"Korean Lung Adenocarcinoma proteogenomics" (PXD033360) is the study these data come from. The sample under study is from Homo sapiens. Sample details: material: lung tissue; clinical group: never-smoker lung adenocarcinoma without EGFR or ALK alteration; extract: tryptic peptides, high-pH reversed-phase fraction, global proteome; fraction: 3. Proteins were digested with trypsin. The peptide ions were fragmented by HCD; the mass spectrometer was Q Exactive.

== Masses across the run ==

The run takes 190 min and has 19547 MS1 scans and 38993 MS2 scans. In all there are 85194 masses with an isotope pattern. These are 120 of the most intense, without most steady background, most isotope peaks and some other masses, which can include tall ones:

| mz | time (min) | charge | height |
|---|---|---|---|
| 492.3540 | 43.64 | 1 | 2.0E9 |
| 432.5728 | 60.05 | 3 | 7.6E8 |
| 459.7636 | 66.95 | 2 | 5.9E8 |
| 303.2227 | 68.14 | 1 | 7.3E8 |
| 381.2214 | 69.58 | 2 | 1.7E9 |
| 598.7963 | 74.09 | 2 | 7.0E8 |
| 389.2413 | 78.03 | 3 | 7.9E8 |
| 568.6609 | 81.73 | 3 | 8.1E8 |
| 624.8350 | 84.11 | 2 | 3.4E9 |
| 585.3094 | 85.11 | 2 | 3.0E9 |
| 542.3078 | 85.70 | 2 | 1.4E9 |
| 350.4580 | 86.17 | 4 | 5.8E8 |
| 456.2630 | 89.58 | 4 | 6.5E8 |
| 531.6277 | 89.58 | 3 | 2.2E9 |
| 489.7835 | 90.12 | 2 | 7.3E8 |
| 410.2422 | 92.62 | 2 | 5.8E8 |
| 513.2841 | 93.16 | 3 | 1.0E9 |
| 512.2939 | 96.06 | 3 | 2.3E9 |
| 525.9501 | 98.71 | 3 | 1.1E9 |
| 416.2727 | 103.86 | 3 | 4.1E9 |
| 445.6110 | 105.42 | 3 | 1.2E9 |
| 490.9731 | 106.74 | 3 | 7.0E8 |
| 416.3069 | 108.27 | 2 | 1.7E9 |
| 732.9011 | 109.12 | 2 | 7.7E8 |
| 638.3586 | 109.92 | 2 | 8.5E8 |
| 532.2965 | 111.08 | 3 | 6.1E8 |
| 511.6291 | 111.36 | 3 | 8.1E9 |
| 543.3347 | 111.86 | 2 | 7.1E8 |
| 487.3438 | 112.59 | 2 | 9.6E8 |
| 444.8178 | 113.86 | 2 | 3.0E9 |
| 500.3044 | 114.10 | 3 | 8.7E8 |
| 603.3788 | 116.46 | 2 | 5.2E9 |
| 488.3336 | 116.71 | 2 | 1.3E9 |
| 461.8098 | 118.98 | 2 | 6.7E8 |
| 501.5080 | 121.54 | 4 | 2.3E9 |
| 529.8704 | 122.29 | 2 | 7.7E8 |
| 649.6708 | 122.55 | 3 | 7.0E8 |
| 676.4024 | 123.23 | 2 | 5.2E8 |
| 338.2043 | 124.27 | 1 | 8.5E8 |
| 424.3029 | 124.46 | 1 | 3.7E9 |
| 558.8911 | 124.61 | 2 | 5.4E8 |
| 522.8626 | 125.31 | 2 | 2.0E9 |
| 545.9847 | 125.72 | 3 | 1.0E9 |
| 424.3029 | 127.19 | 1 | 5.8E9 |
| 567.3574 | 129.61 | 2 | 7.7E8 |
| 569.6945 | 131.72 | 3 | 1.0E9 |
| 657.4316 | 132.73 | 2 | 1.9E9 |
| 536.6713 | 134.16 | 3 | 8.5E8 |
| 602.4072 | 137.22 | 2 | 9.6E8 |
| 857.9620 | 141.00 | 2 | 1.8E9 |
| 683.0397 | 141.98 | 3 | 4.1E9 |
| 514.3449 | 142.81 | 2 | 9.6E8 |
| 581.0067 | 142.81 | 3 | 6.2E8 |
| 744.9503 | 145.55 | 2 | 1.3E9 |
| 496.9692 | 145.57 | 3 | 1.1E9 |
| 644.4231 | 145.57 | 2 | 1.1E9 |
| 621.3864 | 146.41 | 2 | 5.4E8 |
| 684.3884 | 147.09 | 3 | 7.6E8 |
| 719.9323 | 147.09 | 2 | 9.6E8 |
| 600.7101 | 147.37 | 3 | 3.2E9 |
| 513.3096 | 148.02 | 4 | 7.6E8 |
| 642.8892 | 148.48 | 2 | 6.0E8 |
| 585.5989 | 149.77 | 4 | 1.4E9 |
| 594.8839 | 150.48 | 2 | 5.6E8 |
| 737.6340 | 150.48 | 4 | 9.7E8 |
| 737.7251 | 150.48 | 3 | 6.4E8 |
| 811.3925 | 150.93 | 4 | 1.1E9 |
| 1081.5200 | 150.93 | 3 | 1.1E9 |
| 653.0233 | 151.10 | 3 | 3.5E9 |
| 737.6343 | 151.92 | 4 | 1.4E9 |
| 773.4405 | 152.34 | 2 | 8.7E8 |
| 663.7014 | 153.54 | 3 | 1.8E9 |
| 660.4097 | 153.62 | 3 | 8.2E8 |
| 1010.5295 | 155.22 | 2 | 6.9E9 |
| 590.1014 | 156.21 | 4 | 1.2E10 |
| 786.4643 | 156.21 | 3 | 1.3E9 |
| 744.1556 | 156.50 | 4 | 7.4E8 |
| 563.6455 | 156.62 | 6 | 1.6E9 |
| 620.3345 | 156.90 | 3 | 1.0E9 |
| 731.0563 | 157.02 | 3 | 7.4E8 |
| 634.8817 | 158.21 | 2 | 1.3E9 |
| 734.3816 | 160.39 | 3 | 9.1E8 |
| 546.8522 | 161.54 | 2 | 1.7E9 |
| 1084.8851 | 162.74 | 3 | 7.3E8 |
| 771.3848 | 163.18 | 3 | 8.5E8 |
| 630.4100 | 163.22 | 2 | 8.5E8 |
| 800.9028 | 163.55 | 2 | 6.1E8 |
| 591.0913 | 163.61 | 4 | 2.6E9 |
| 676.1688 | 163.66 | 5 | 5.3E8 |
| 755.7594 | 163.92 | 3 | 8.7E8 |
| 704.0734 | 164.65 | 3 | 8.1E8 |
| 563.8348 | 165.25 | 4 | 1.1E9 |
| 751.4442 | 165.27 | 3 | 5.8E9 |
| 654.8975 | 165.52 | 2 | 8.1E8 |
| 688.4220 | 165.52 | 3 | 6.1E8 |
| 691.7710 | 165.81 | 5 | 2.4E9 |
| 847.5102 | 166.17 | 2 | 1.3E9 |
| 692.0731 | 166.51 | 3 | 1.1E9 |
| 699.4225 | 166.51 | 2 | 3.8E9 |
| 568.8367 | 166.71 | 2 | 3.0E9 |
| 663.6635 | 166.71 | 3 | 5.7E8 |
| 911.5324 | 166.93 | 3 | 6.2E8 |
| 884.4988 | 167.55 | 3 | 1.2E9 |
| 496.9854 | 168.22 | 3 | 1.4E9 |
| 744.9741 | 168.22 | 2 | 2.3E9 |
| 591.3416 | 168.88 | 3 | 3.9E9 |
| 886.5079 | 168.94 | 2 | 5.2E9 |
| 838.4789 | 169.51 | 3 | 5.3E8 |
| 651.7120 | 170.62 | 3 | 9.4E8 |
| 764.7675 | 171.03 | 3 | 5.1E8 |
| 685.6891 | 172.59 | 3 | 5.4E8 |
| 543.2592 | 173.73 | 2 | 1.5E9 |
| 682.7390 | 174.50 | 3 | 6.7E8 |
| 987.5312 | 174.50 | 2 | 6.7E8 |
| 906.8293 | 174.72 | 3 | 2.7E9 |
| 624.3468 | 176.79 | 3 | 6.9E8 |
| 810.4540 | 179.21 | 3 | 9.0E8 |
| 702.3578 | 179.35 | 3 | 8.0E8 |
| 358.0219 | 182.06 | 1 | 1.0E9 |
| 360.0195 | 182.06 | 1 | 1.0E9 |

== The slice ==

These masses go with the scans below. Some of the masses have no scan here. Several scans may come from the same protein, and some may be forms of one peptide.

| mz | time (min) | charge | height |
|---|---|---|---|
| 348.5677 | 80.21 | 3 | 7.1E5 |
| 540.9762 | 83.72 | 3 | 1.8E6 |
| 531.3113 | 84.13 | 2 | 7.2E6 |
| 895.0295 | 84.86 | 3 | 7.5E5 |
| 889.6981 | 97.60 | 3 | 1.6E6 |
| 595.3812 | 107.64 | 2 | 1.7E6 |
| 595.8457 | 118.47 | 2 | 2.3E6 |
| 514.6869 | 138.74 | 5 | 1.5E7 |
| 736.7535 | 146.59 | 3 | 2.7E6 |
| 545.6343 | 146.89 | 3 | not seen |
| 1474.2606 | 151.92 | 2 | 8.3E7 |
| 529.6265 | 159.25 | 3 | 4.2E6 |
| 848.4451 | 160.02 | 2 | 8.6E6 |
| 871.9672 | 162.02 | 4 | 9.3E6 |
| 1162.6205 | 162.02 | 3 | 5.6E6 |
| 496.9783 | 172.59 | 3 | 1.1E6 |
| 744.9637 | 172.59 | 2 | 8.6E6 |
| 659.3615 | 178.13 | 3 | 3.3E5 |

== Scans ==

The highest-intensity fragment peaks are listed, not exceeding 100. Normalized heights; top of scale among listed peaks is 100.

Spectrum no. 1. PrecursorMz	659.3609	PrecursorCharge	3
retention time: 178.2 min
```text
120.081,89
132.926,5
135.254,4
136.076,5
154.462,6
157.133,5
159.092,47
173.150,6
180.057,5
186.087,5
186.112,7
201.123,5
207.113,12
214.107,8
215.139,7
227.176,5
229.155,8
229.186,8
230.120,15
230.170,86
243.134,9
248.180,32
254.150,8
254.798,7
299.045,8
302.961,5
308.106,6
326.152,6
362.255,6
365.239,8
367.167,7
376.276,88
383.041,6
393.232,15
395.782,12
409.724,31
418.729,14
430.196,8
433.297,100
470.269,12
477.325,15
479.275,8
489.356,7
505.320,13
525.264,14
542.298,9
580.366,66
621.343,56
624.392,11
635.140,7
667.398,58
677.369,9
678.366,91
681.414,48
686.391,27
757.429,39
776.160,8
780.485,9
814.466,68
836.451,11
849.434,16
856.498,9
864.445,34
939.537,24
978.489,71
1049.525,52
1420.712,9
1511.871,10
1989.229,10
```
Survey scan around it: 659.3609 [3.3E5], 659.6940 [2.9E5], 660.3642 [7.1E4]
ID: [+229.1629]-YLDGWNAIFSFGK[+229.1629]
Certainty: 99%
Source protein: Sterol 26-hydroxylase, mitochondrial (CYP27A1, Q02318)
Ions assigned: immonium F 120.081 | immonium Y 136.076 | immonium W 159.092 | internal NA 186.087 | whole tag 230.170 | a1 365.239 | y1 376.276 | b1 393.232 | y2 433.297 | y3 580.366 | b3 621.343 | y4 667.398 | b4 678.366 | y5 814.466 | a5 836.451 | b5 864.445 | b6 978.489 | b7 1049.525

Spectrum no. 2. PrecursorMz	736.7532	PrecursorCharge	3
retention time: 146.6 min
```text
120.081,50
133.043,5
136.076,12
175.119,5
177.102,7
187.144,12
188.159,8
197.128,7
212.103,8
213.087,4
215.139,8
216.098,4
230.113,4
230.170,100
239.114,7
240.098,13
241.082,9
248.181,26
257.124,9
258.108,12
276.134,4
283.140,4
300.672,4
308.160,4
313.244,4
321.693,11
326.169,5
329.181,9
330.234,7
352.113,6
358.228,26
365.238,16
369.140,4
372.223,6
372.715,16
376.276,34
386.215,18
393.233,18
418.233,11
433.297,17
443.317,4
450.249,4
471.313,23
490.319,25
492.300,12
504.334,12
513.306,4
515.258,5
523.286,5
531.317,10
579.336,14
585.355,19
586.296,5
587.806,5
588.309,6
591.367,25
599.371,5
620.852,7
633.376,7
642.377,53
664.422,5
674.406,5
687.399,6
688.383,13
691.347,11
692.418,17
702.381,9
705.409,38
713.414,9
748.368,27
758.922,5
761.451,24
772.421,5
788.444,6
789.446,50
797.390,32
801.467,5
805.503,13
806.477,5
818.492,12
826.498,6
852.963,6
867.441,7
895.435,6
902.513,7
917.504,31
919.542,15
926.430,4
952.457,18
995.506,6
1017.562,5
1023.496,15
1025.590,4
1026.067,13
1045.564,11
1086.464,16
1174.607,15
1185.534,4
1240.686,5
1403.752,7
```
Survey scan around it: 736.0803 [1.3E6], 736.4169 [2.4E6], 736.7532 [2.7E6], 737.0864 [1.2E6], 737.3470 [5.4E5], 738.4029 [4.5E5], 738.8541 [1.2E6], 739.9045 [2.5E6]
ID: [+229.1629]-QLNGFQQEITLNTNK[+229.1629] as its M+2 isotope
Certainty: 90%
Source protein: Nesprin-2 (SYNE2, Q8WXH0)
Ions assigned: immonium F 120.081 | whole tag 230.170 | internal TLN 329.181 | a1 330.234 | b1 358.228 | y1 376.276 | a2 443.317 | b2 471.313 | y2 490.319 | b3 585.355 | y3 591.367 | b4 642.377 | y4-H2O 687.399 | y4-NH3 688.383 | y4 705.409 | a5 761.451 | b5-NH3 772.421 | b5 789.446 | y5-NH3 801.467 | y5 818.492 | y6-NH3 902.513 | b6 917.504 | y6 919.542 | a7 1017.562 | b7 1045.564 | b8 1174.607

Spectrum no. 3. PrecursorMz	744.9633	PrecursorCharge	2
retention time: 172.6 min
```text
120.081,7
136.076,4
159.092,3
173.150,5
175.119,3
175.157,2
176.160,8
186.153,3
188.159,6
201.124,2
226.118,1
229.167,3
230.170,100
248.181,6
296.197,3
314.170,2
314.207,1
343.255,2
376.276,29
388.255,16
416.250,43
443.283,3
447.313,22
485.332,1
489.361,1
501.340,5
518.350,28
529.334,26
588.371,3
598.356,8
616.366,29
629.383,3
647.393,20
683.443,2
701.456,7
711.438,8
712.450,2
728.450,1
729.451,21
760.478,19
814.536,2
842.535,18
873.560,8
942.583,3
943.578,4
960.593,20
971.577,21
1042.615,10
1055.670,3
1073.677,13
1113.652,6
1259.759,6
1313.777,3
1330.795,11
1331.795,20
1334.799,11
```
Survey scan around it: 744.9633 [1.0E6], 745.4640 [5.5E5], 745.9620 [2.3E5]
ID: [+229.1629]-WLSLLEAAK[+229.1629]
Certainty: 99%
Source protein: Nesprin-2 (SYNE2, Q8WXH0)
Ions assigned: immonium W 159.092 | internal LS 201.124 | whole tag 230.170 | internal LSL-H2O 296.197 | internal LEA 314.170 | internal LSL 314.207 | y1 376.276 | a1 388.255 | b1 416.250 | y2 447.313 | a2 501.340 | y3 518.350 | b2 529.334 | a3 588.371 | b3-H2O 598.356 | b3 616.366 | y4-H2O 629.383 | y4 647.393 | a4 701.456 | b4-H2O 711.438 | b4 729.451 | y5 760.478 | a5 814.536 | b5 842.535 | y6 873.560 | y7-H2O 942.583 | a6 943.578 | y7 960.593 | b6 971.577 | b7 1042.615 | y8-H2O 1055.670 | y8 1073.677 | b8 1113.652

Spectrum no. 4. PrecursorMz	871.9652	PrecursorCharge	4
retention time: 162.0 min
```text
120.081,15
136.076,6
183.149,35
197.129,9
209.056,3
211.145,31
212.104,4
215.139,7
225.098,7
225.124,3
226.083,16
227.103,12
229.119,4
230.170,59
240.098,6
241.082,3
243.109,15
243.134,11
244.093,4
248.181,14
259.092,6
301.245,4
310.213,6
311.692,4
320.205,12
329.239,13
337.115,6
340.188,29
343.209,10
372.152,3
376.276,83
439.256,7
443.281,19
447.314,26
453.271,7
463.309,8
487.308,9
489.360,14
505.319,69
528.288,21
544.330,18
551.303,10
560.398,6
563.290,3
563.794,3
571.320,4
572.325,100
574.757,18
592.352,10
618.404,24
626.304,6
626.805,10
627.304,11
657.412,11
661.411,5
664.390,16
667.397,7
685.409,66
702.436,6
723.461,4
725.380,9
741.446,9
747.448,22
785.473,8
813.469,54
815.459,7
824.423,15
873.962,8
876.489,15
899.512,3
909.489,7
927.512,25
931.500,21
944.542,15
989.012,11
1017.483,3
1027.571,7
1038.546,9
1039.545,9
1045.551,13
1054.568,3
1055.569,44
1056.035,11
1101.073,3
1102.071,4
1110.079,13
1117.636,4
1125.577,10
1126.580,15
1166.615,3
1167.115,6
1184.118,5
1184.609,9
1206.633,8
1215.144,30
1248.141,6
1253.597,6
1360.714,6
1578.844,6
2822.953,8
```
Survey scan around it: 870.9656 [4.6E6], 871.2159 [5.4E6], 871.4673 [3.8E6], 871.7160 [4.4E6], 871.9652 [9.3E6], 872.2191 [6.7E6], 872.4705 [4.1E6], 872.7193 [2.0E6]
ID: [+229.1629]-VNELQNQPLELDTMLRNEQLEEIEK[+229.1629] as its M+1 isotope
Certainty: 99%
Source protein: Nesprin-2 (SYNE2, Q8WXH0)
Ions assigned: internal PL-CO 183.149 | internal PL 211.145 | internal EL-CO 215.139 | internal EL-H2O 225.124 | internal NE-H2O 226.083 | internal LD 229.119 | whole tag 230.170 | internal EE-H2O 241.082 | internal QN 243.109 | internal EL 243.134 | internal NE 244.093 | internal EE 259.092 | a1 301.245 | b1 329.239 | internal PLE 340.188 | internal NEQ 372.152 | y1 376.276 | b2 443.281 | internal PLEL 453.271 | y2-H2O 487.308 | y2 505.319 | a3 544.330 | b3 572.325 | y3 618.404 | a4 657.412 | b4-H2O 667.397 | b4 685.409 | y4 747.448 | a5 785.473 | b5 813.469 | y11++ 815.459 | y5 876.489 | a6 899.512 | b6 927.512 | y13++ 931.500 | y14++ 989.012 | a7 1027.571 | b7-NH3 1038.546 | b7-NH3 iso1 1039.545 | y15++ 1045.551 | b7 1055.569 | y16-H2O++ 1101.073 | y16++ 1110.079 | y7 1117.636 | y17++ 1166.615 | y17++ iso1 1167.115 | b18++ 1184.118 | b18++ iso1 1184.609 | y18-NH3++ 1206.633 | y18++ 1215.144 | b19++ 1248.141 | y9 1360.714

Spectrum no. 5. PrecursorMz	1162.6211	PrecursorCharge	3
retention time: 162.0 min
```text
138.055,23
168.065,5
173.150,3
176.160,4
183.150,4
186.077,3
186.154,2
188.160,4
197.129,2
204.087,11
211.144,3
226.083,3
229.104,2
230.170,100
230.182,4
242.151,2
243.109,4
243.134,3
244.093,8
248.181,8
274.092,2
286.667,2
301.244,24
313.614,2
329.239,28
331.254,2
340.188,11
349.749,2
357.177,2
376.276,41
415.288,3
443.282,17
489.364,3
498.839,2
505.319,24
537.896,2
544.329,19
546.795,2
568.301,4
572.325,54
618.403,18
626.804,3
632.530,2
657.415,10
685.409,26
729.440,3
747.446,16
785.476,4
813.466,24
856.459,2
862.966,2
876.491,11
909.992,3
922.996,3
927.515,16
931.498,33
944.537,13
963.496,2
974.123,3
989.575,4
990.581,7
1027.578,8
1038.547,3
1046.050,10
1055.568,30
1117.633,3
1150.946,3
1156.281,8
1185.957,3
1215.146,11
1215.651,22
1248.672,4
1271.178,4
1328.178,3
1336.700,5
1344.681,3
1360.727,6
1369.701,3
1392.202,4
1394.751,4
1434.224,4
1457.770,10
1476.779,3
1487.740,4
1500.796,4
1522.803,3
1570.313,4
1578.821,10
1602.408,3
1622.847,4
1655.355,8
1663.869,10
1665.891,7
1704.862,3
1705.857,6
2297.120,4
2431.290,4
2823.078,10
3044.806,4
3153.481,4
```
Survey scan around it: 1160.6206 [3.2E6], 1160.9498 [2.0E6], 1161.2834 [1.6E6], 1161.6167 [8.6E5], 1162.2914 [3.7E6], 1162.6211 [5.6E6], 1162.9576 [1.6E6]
ID: [+229.1629]-VNELQNQPLELDTMLRNEQLEEIEK[+229.1629] as its M+2 isotope
Certainty: 80%
Other possibilities: [+229.1629]-VNELQNQPLELDTMLRN[+0.9840]EQLEEIEK[+229.1629] as its M+1 isotope (15%)
Source protein: Nesprin-2 (SYNE2, Q8WXH0)
Ions assigned for the first candidate: internal PL-CO 183.150 | internal PL 211.144 | internal NE-H2O 226.083 | whole tag 230.170 | internal LQ 242.151 | internal QN 243.109 | internal EL 243.134 | internal NE 244.093 | a1 301.244 | b1 329.239 | internal PLE 340.188 | internal NEL 357.177 | y1 376.276 | a2 415.288 | b2 443.282 | y2 505.319 | a3 544.329 | internal PLELD 568.301 | b3 572.325 | y3 618.403 | a4 657.415 | b4 685.409 | y4-H2O 729.440 | y4 747.446 | a5 785.476 | b5 813.466 | y5 876.491 | b6 927.515 | y13++ 931.498 | y6 989.575 | y6 iso1 990.581 | a7 1027.578 | b7-NH3 1038.547 | b7 1055.568 | y7 1117.633 | prec-NH3+++ 1156.281 | y18++ 1215.146 | y18++ iso1 1215.651 | b9-NH3 1248.672 | y9 1360.727 | b10 1394.751 | b12 1622.847

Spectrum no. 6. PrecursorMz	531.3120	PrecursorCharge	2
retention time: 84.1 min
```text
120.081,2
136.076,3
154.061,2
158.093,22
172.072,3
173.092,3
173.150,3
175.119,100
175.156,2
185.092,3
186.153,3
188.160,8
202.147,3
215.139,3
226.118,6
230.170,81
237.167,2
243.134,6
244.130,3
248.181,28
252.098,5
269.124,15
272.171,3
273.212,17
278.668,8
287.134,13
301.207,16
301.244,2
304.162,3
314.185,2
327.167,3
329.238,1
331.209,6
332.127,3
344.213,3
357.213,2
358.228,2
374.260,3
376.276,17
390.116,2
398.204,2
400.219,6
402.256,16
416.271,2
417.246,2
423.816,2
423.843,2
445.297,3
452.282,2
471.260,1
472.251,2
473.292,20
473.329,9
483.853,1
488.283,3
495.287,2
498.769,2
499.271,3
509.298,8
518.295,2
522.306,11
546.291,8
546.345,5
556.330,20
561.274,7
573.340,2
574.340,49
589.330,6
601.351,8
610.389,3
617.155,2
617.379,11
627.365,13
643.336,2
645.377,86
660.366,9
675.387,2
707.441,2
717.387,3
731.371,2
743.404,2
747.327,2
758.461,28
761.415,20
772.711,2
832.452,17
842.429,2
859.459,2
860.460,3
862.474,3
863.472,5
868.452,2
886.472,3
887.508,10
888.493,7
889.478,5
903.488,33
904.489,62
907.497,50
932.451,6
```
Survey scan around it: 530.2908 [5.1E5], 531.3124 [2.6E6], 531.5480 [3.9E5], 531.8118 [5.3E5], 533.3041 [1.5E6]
ID: [+229.1629]-ATATALER
Certainty: 99%
Source protein: Nesprin-2 (SYNE2, Q8WXH0)
Ions assigned: y1-NH3 158.093 | internal TA 173.092 | y1 175.119 | internal LE-CO 215.139 | internal ATA-H2O 226.118 | whole tag 230.170 | internal LE 243.134 | internal ATA 244.130 | a1 273.212 | y2-NH3 287.134 | b1 301.207 | y2 304.162 | internal ATAL 357.213 | a2 374.260 | y3-NH3 400.219 | b2 402.256 | y3 417.246 | a3 445.297 | y4-NH3 471.260 | b3 473.292 | y4 488.283 | prec-H2O++ 522.306 | a4 546.345 | b4-H2O 556.330 | b4 574.340 | y5 589.330 | a5 617.379 | b5-H2O 627.365 | y6-NH3 643.336 | b5 645.377 | y6 660.366 | y7-H2O 743.404 | b6 758.461 | y7 761.415 | b7 887.508

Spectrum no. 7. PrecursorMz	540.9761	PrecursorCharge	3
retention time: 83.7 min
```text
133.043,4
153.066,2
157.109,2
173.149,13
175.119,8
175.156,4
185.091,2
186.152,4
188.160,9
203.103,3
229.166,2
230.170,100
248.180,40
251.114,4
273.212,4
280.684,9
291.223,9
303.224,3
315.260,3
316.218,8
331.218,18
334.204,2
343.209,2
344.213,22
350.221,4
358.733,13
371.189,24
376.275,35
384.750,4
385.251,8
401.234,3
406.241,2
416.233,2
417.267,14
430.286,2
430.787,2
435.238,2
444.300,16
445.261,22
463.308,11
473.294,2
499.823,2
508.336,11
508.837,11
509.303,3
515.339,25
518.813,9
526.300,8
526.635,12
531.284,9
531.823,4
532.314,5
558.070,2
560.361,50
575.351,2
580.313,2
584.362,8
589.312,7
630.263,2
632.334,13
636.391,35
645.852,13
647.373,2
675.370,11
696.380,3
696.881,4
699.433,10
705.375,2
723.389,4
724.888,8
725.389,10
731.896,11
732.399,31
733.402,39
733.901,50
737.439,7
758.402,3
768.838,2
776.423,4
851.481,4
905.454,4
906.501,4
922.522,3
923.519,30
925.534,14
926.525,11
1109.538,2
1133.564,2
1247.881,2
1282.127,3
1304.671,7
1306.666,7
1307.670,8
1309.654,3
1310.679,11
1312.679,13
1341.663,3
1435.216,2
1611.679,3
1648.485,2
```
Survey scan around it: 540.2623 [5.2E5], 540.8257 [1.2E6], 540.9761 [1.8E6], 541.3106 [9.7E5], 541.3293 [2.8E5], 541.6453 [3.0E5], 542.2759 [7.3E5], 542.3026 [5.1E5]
ID: [+229.1629]-TLAC[+57.0215]TERPSK[+229.1629]
Certainty: 99%
Source protein: Triggering receptor expressed on myeloid cells 1 (TREM1, Q9NP99)
Ions assigned: immonium C(cam) 133.043 | whole tag 230.170 | y3++ 280.684 | a1 303.224 | b1 331.218 | y4-NH3++ 350.221 | y4++ 358.733 | y1 376.275 | b2 444.300 | y2 463.308 | b3 515.339 | b7++ 531.284 | y3 560.361 | y8-H2O++ 580.313 | y8++ 589.312 | y9++ 645.852 | a4 647.373 | b4 675.370 | y4-NH3 699.433 | b5-H2O 758.402 | b5 776.423 | b6 905.454

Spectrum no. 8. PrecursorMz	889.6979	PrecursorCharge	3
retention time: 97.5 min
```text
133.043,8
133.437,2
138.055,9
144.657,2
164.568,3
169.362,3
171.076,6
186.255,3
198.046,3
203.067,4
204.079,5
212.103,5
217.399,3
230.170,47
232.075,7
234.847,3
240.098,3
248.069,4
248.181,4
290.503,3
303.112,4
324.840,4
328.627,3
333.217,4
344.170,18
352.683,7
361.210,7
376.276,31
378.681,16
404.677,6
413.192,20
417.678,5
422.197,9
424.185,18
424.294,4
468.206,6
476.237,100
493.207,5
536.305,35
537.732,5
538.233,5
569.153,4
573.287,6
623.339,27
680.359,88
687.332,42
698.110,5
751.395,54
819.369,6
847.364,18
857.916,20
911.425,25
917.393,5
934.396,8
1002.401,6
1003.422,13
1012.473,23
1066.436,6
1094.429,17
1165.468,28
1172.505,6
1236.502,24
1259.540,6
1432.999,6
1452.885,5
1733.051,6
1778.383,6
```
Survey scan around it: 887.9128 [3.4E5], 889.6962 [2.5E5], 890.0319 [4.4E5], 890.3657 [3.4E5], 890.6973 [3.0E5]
ID: [+229.1629]-MDPNC[+57.0215]SC[+57.0215]AAGDSC[+57.0215]TC[+57.0215]AGSC[+57.0215]K[+229.1629]
Certainty: 99%
Source protein: Metallothionein-2 (MT2A, P02795)
Ions assigned: immonium C(cam) 133.043 | internal DS 203.067 | internal C[+57.0215]A-CO 204.079 | internal PN 212.103 | whole tag 230.170 | internal C[+57.0215]A 232.075 | internal C[+57.0215]S 248.069 | internal C[+57.0215]AA 303.112 | a1 333.217 | b1 361.210 | y1 376.276 | b2 476.237 | y2 536.305 | b3 573.287 | y3 623.339 | y4 680.359 | b4 687.332 | y5 751.395 | a5 819.369 | b5 847.364 | y6 911.425 | b6 934.396 | y7 1012.473 | a7 1066.436 | b7 1094.429 | b8 1165.468 | y8 1172.505 | b9 1236.502 | y9 1259.540

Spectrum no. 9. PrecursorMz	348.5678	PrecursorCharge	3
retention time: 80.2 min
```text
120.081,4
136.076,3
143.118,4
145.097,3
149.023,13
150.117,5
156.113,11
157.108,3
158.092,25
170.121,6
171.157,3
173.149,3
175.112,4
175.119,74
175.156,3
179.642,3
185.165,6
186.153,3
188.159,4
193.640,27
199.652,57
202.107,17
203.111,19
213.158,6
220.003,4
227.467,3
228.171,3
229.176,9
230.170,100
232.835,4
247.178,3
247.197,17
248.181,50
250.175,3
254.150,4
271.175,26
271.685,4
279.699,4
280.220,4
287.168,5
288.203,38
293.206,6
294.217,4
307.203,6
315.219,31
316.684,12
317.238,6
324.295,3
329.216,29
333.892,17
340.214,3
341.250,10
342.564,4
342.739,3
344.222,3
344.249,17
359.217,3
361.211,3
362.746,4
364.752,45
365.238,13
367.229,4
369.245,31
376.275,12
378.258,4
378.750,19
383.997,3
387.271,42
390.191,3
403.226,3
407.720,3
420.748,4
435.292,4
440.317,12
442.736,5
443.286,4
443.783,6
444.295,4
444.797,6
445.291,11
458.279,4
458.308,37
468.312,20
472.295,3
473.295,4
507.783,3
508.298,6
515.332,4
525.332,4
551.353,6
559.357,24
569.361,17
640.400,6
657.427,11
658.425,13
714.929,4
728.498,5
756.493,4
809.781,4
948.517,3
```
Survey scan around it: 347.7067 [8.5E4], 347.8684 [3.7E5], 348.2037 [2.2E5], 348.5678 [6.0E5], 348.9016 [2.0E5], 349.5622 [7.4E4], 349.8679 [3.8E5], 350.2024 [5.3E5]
ID: [+229.1629]-RVTAVLR
Certainty: 99%
Source protein: Nesprin-2 (SYNE2, Q8WXH0)
Ions assigned: y1-H2O 157.108 | y1-NH3 158.092 | y1 175.119 | b1++ 193.640 | whole tag 230.170 | y2-NH3 271.175 | y2 288.203 | b4++ 329.216 | prec-H2O+++ 342.564 | b5++ 378.750 | y3 387.271 | b6++ 435.292 | y4 458.308 | b2-NH3 468.312 | y5 559.357 | b3-NH3 569.361 | b4-NH3 640.400 | b4 657.427 | y6 658.425 | a5 728.498 | b5 756.493

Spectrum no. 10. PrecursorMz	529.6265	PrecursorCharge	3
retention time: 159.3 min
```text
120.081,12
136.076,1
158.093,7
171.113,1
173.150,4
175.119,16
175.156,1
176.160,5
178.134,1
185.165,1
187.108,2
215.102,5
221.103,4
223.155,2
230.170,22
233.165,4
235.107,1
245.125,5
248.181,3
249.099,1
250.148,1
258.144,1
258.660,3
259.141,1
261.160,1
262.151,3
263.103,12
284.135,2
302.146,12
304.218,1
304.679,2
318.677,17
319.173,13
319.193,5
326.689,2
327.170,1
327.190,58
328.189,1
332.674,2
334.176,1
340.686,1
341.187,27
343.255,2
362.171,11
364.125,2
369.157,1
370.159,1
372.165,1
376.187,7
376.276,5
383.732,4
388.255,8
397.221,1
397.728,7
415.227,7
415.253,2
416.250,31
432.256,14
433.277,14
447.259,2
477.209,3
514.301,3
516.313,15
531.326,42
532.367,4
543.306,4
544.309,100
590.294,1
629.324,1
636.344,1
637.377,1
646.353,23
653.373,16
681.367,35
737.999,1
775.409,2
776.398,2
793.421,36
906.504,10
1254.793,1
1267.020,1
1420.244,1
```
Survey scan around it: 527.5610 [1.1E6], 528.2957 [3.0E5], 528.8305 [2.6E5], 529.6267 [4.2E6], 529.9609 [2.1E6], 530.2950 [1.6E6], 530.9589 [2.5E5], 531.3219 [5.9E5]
ID: [+229.1629]-WQHLFDVIGSR
Certainty: 99%
Source protein: Nesprin-2 (SYNE2, Q8WXH0)
Ions assigned: immonium F 120.081 | y1-NH3 158.093 | internal IG 171.113 | y1 175.119 | internal DV-CO 187.108 | internal DV 215.102 | whole tag 230.170 | internal LF-CO 233.165 | internal FD-CO 235.107 | y2-NH3 245.125 | internal IGS 258.144 | internal LF 261.160 | y2 262.151 | internal FD 263.103 | y3-NH3 302.146 | y3 319.173 | internal DVI 328.189 | b3-NH3++ 332.674 | b3++ 341.187 | internal FDV 362.171 | internal LFD 376.187 | a1 388.255 | b4++ 397.728 | y4-NH3 415.227 | b1 416.250 | y4 432.256 | y5-NH3 514.301 | a2 516.313 | y5 531.326 | b2 544.309 | y6-NH3 629.324 | y6 646.353 | a3 653.373 | b3 681.367 | y7-H2O 775.409 | y7-NH3 776.398 | y7 793.421 | y8 906.504

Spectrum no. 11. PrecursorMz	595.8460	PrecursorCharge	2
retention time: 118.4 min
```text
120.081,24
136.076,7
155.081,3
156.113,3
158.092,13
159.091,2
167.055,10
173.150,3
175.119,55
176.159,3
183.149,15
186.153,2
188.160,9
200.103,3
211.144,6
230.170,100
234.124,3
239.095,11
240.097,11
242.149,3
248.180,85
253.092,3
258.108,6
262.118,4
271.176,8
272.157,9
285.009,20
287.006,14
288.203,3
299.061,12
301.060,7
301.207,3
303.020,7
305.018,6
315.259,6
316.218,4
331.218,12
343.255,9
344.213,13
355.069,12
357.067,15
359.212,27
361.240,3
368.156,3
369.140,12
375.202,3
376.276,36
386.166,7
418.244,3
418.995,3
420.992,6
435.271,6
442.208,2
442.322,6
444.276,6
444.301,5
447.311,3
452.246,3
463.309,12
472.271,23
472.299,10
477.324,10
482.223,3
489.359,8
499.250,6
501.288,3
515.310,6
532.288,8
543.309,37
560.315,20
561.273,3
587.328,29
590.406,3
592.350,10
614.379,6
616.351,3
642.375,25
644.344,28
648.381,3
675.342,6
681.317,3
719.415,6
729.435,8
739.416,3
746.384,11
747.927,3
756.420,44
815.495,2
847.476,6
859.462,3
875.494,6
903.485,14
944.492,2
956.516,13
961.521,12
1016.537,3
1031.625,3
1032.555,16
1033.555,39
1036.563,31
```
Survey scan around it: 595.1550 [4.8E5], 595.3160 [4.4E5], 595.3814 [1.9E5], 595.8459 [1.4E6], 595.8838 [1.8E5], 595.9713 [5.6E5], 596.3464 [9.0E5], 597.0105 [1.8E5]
ID: [+229.1629]-NQAVNFLR
Certainty: 99%
Source protein: Charged multivesicular body protein 1b (CHMP1B, Q7LBR1)
Ions assigned: immonium F 120.081 | y1-NH3 158.092 | y1 175.119 | whole tag 230.170 | y2-NH3 271.176 | y2 288.203 | a1 316.218 | b1 344.213 | internal NFL 375.202 | y3-NH3 418.244 | y3 435.271 | a2 444.276 | b2 472.271 | a3 515.310 | y4-NH3 532.288 | b3 543.309 | prec-NH3++ 587.328 | a4 614.379 | b4 642.375 | y5 648.381 | y6 719.415 | b5 756.420 | y7 847.476 | a6 875.494 | b6 903.485

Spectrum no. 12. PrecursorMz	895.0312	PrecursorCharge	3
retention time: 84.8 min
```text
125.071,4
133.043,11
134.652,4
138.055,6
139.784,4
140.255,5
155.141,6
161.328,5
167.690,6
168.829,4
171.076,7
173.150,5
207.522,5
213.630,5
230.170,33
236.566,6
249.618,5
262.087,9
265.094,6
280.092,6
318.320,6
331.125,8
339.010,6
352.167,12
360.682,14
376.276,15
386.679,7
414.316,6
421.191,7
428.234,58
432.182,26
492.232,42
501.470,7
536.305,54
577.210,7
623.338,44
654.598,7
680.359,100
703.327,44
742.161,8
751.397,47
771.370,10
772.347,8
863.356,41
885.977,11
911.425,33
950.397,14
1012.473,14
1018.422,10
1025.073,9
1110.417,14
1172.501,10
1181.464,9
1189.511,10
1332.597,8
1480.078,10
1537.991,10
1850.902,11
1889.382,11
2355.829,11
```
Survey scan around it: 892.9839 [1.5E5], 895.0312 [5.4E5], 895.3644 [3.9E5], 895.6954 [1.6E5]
Compared with scan 8, the neutral mass is about 16.00 Da heavier. The peaks in common include that scan's y1, y2, y3, y4, y5, y6, y7 and y8. Shifted by that mass: that scan's b2 to 492.232, b4 to 703.327, b5 to 863.356, b6 to 950.397, b7 to 1110.417.
ID: [+229.1629]-M[+15.9949]DPNC[+57.0215]SC[+57.0215]AAGDSC[+57.0215]TC[+57.0215]AGSC[+57.0215]K[+229.1629]
Certainty: 99%
Source protein: Metallothionein-2 (MT2A, P02795)
Ions assigned: immonium C(cam) 133.043 | whole tag 230.170 | internal C[+57.0215]T 262.087 | internal AGDS 331.125 | y1 376.276 | b2-CH4SO 428.234 | b2 492.232 | y2 536.305 | y3 623.338 | y4 680.359 | b4 703.327 | y5 751.397 | b5 863.356 | y6 911.425 | b6 950.397 | y7 1012.473 | b7 1110.417 | y8 1172.501 | b8 1181.464

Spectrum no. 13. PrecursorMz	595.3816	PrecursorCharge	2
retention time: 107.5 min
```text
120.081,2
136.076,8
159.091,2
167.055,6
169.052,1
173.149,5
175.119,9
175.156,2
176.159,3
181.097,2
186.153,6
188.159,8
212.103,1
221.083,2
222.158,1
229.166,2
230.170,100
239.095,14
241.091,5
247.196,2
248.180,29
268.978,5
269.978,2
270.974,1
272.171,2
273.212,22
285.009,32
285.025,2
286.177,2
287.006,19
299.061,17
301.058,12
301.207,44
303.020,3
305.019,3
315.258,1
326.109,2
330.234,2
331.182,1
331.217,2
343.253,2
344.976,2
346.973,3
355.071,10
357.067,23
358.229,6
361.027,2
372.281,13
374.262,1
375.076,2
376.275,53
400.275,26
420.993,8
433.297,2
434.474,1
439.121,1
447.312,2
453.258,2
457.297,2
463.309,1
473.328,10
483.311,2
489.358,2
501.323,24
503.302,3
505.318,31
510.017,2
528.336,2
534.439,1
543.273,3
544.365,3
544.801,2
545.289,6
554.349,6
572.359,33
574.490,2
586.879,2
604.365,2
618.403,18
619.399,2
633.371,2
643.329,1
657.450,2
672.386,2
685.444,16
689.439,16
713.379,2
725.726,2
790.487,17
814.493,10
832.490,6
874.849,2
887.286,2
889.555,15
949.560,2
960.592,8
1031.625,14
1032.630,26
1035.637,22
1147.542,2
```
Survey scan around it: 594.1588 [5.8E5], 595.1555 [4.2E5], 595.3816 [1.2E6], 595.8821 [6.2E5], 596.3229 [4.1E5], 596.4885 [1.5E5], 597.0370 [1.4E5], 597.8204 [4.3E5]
ID: [+229.1629]-AVTAIEK[+229.1629]
Certainty: 99%
Source protein: Nesprin-2 (SYNE2, Q8WXH0)
Ions assigned: whole tag 230.170 | a1 273.212 | internal TAI 286.177 | b1 301.207 | a2 372.281 | y1 376.275 | b2 400.275 | a3 473.328 | b3-H2O 483.311 | b3 501.323 | y2 505.318 | a4 544.365 | b4-H2O 554.349 | b4 572.359 | y3 618.403 | a5 657.450 | b5 685.444 | y4 689.439 | y5 790.487 | b6 814.493 | y6 889.555

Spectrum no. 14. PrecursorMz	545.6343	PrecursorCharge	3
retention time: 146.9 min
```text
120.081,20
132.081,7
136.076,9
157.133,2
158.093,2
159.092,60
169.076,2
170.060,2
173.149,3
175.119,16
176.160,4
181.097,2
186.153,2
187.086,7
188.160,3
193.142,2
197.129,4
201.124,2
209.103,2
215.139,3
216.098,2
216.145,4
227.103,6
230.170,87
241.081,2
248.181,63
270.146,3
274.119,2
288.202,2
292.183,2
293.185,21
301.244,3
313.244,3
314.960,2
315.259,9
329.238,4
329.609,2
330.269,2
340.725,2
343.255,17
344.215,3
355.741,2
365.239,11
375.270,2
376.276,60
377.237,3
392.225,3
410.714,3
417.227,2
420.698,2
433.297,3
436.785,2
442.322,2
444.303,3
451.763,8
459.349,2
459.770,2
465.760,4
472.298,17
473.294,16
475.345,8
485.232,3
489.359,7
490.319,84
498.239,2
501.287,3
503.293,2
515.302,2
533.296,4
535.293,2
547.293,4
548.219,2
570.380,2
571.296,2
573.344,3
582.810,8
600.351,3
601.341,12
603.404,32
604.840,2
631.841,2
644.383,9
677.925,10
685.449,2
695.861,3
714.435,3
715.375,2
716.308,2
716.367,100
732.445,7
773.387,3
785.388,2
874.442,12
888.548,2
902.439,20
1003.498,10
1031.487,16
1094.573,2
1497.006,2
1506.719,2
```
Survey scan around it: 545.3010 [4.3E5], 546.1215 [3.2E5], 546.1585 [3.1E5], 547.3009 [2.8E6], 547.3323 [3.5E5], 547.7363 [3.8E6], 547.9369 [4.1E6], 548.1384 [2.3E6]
ID: [+229.1629]-LEEDWEINK[+229.1629] as its M+1 isotope
Certainty: 99%
Source protein: Nesprin-2 (SYNE2, Q8WXH0)
Ions assigned: immonium W 159.092 | whole tag 230.170 | a1 315.259 | b1 343.255 | y1 376.276 | a2 444.303 | y5++ 459.770 | b2 472.298 | y2-NH3 473.294 | y2 490.319 | a3 573.344 | b3 601.341 | y3 603.404 | y4-H2O 714.435 | b4 716.367 | y4 732.445 | b5 902.439 | a6 1003.498 | b6 1031.487

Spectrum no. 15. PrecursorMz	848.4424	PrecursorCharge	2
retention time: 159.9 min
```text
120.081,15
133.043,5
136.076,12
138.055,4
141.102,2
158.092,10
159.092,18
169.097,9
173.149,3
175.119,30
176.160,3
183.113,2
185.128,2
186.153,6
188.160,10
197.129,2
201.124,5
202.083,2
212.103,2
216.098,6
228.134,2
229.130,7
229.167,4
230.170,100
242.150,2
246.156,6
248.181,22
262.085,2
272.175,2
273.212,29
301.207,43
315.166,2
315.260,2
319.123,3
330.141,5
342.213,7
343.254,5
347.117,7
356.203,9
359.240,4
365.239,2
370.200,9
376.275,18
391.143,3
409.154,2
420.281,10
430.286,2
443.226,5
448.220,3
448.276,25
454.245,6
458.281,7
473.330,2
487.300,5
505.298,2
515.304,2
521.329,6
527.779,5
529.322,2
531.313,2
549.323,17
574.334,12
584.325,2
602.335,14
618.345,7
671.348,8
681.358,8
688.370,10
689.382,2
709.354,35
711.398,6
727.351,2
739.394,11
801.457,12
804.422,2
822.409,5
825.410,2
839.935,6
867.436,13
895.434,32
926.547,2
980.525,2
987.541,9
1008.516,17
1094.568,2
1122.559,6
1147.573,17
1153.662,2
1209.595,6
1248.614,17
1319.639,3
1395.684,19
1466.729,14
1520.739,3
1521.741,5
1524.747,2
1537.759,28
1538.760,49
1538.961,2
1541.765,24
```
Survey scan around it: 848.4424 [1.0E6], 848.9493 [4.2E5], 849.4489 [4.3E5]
ID: [+229.1629]-AFTC[+57.0215]WINSQLAR
Certainty: 99%
Source protein: Nesprin-2 (SYNE2, Q8WXH0)
Ions assigned: immonium F 120.081 | immonium C(cam) 133.043 | y1-NH3 158.092 | immonium W 159.092 | y1 175.119 | internal LA 185.128 | internal NS 202.083 | internal SQ 216.098 | internal IN 228.134 | y2-NH3 229.130 | whole tag 230.170 | internal QL 242.150 | y2 246.156 | internal TC[+57.0215] 262.085 | a1 273.212 | b1 301.207 | internal INS 315.166 | internal C[+57.0215]W-CO 319.123 | internal NSQ 330.141 | y3-NH3 342.213 | internal C[+57.0215]W 347.117 | y3 359.240 | internal FTC[+57.0215]-H2O 391.143 | internal FTC[+57.0215] 409.154 | a2 420.281 | internal INSQ 443.226 | b2 448.276 | y4 487.300 | a3 521.329 | b3-H2O 531.313 | b3 549.323 | y5 574.334 | y6-NH3 671.348 | a4 681.358 | y6 688.370 | b4 709.354 | y7 801.457 | prec-NH3++ 839.935 | a5 867.436 | b5 895.434 | a6 980.525 | y8 987.541 | b6 1008.516 | a7 1094.568 | b7 1122.559 | y9 1147.573 | b8 1209.595 | y10 1248.614 | b9-H2O 1319.639 | y11 1395.684

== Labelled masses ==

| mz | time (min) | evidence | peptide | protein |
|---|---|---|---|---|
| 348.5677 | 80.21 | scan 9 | [+229.1629]-RVTAVLR | SYNE2 |
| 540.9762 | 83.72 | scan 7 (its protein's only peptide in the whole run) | [+229.1629]-TLAC[+57.0215]TERPSK[+229.1629] | TREM1 (rests on one peptide) |
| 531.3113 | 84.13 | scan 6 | [+229.1629]-ATATALER | SYNE2 |
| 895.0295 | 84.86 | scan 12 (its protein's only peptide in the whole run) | [+229.1629]-M[+15.9949]DPNC[+57.0215]SC[+57.0215]AAGDSC[+57.0215]TC[+57.0215]AGSC[+57.0215]K[+229.1629] | MT2A (rests on one peptide) |
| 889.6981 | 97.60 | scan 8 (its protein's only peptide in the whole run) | [+229.1629]-MDPNC[+57.0215]SC[+57.0215]AAGDSC[+57.0215]TC[+57.0215]AGSC[+57.0215]K[+229.1629] | MT2A (rests on one peptide) |
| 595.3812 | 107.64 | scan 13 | [+229.1629]-AVTAIEK[+229.1629] | SYNE2 |
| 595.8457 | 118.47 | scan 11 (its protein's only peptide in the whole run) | [+229.1629]-NQAVNFLR | CHMP1B (rests on one peptide) |
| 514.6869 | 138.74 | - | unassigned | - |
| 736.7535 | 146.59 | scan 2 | [+229.1629]-QLNGFQQEITLNTNK[+229.1629] as its M+2 isotope | SYNE2 |
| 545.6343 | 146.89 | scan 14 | [+229.1629]-LEEDWEINK[+229.1629] as its M+1 isotope | SYNE2 |
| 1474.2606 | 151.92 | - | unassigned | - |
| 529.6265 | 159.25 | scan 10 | [+229.1629]-WQHLFDVIGSR | SYNE2 |
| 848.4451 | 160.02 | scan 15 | [+229.1629]-AFTC[+57.0215]WINSQLAR | SYNE2 |
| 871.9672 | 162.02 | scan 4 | [+229.1629]-VNELQNQPLELDTMLRNEQLEEIEK[+229.1629] as its M+1 isotope | SYNE2 |
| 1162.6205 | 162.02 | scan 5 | [+229.1629]-VNELQNQPLELDTMLRNEQLEEIEK[+229.1629] as its M+2 isotope (uncertain) | SYNE2 |
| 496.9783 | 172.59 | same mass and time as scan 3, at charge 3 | [+229.1629]-WLSLLEAAK[+229.1629] | SYNE2 |
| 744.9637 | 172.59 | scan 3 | [+229.1629]-WLSLLEAAK[+229.1629] | SYNE2 |
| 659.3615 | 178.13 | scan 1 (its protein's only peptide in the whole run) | [+229.1629]-YLDGWNAIFSFGK[+229.1629] | CYP27A1 (rests on one peptide) |

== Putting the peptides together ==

- Scans 2, 3, 4, 5, 6, 9, 10, 13, 14 and 15: 9 peptides of Nesprin-2 (SYNE2, Q8WXH0). These scans cover residues 36-47, 2399-2407, 2436-2460, 3208-3214, 3450-3458, 5578-5585, 6003-6013, 6232-6238 and 6285-6299 of its 6885 residues.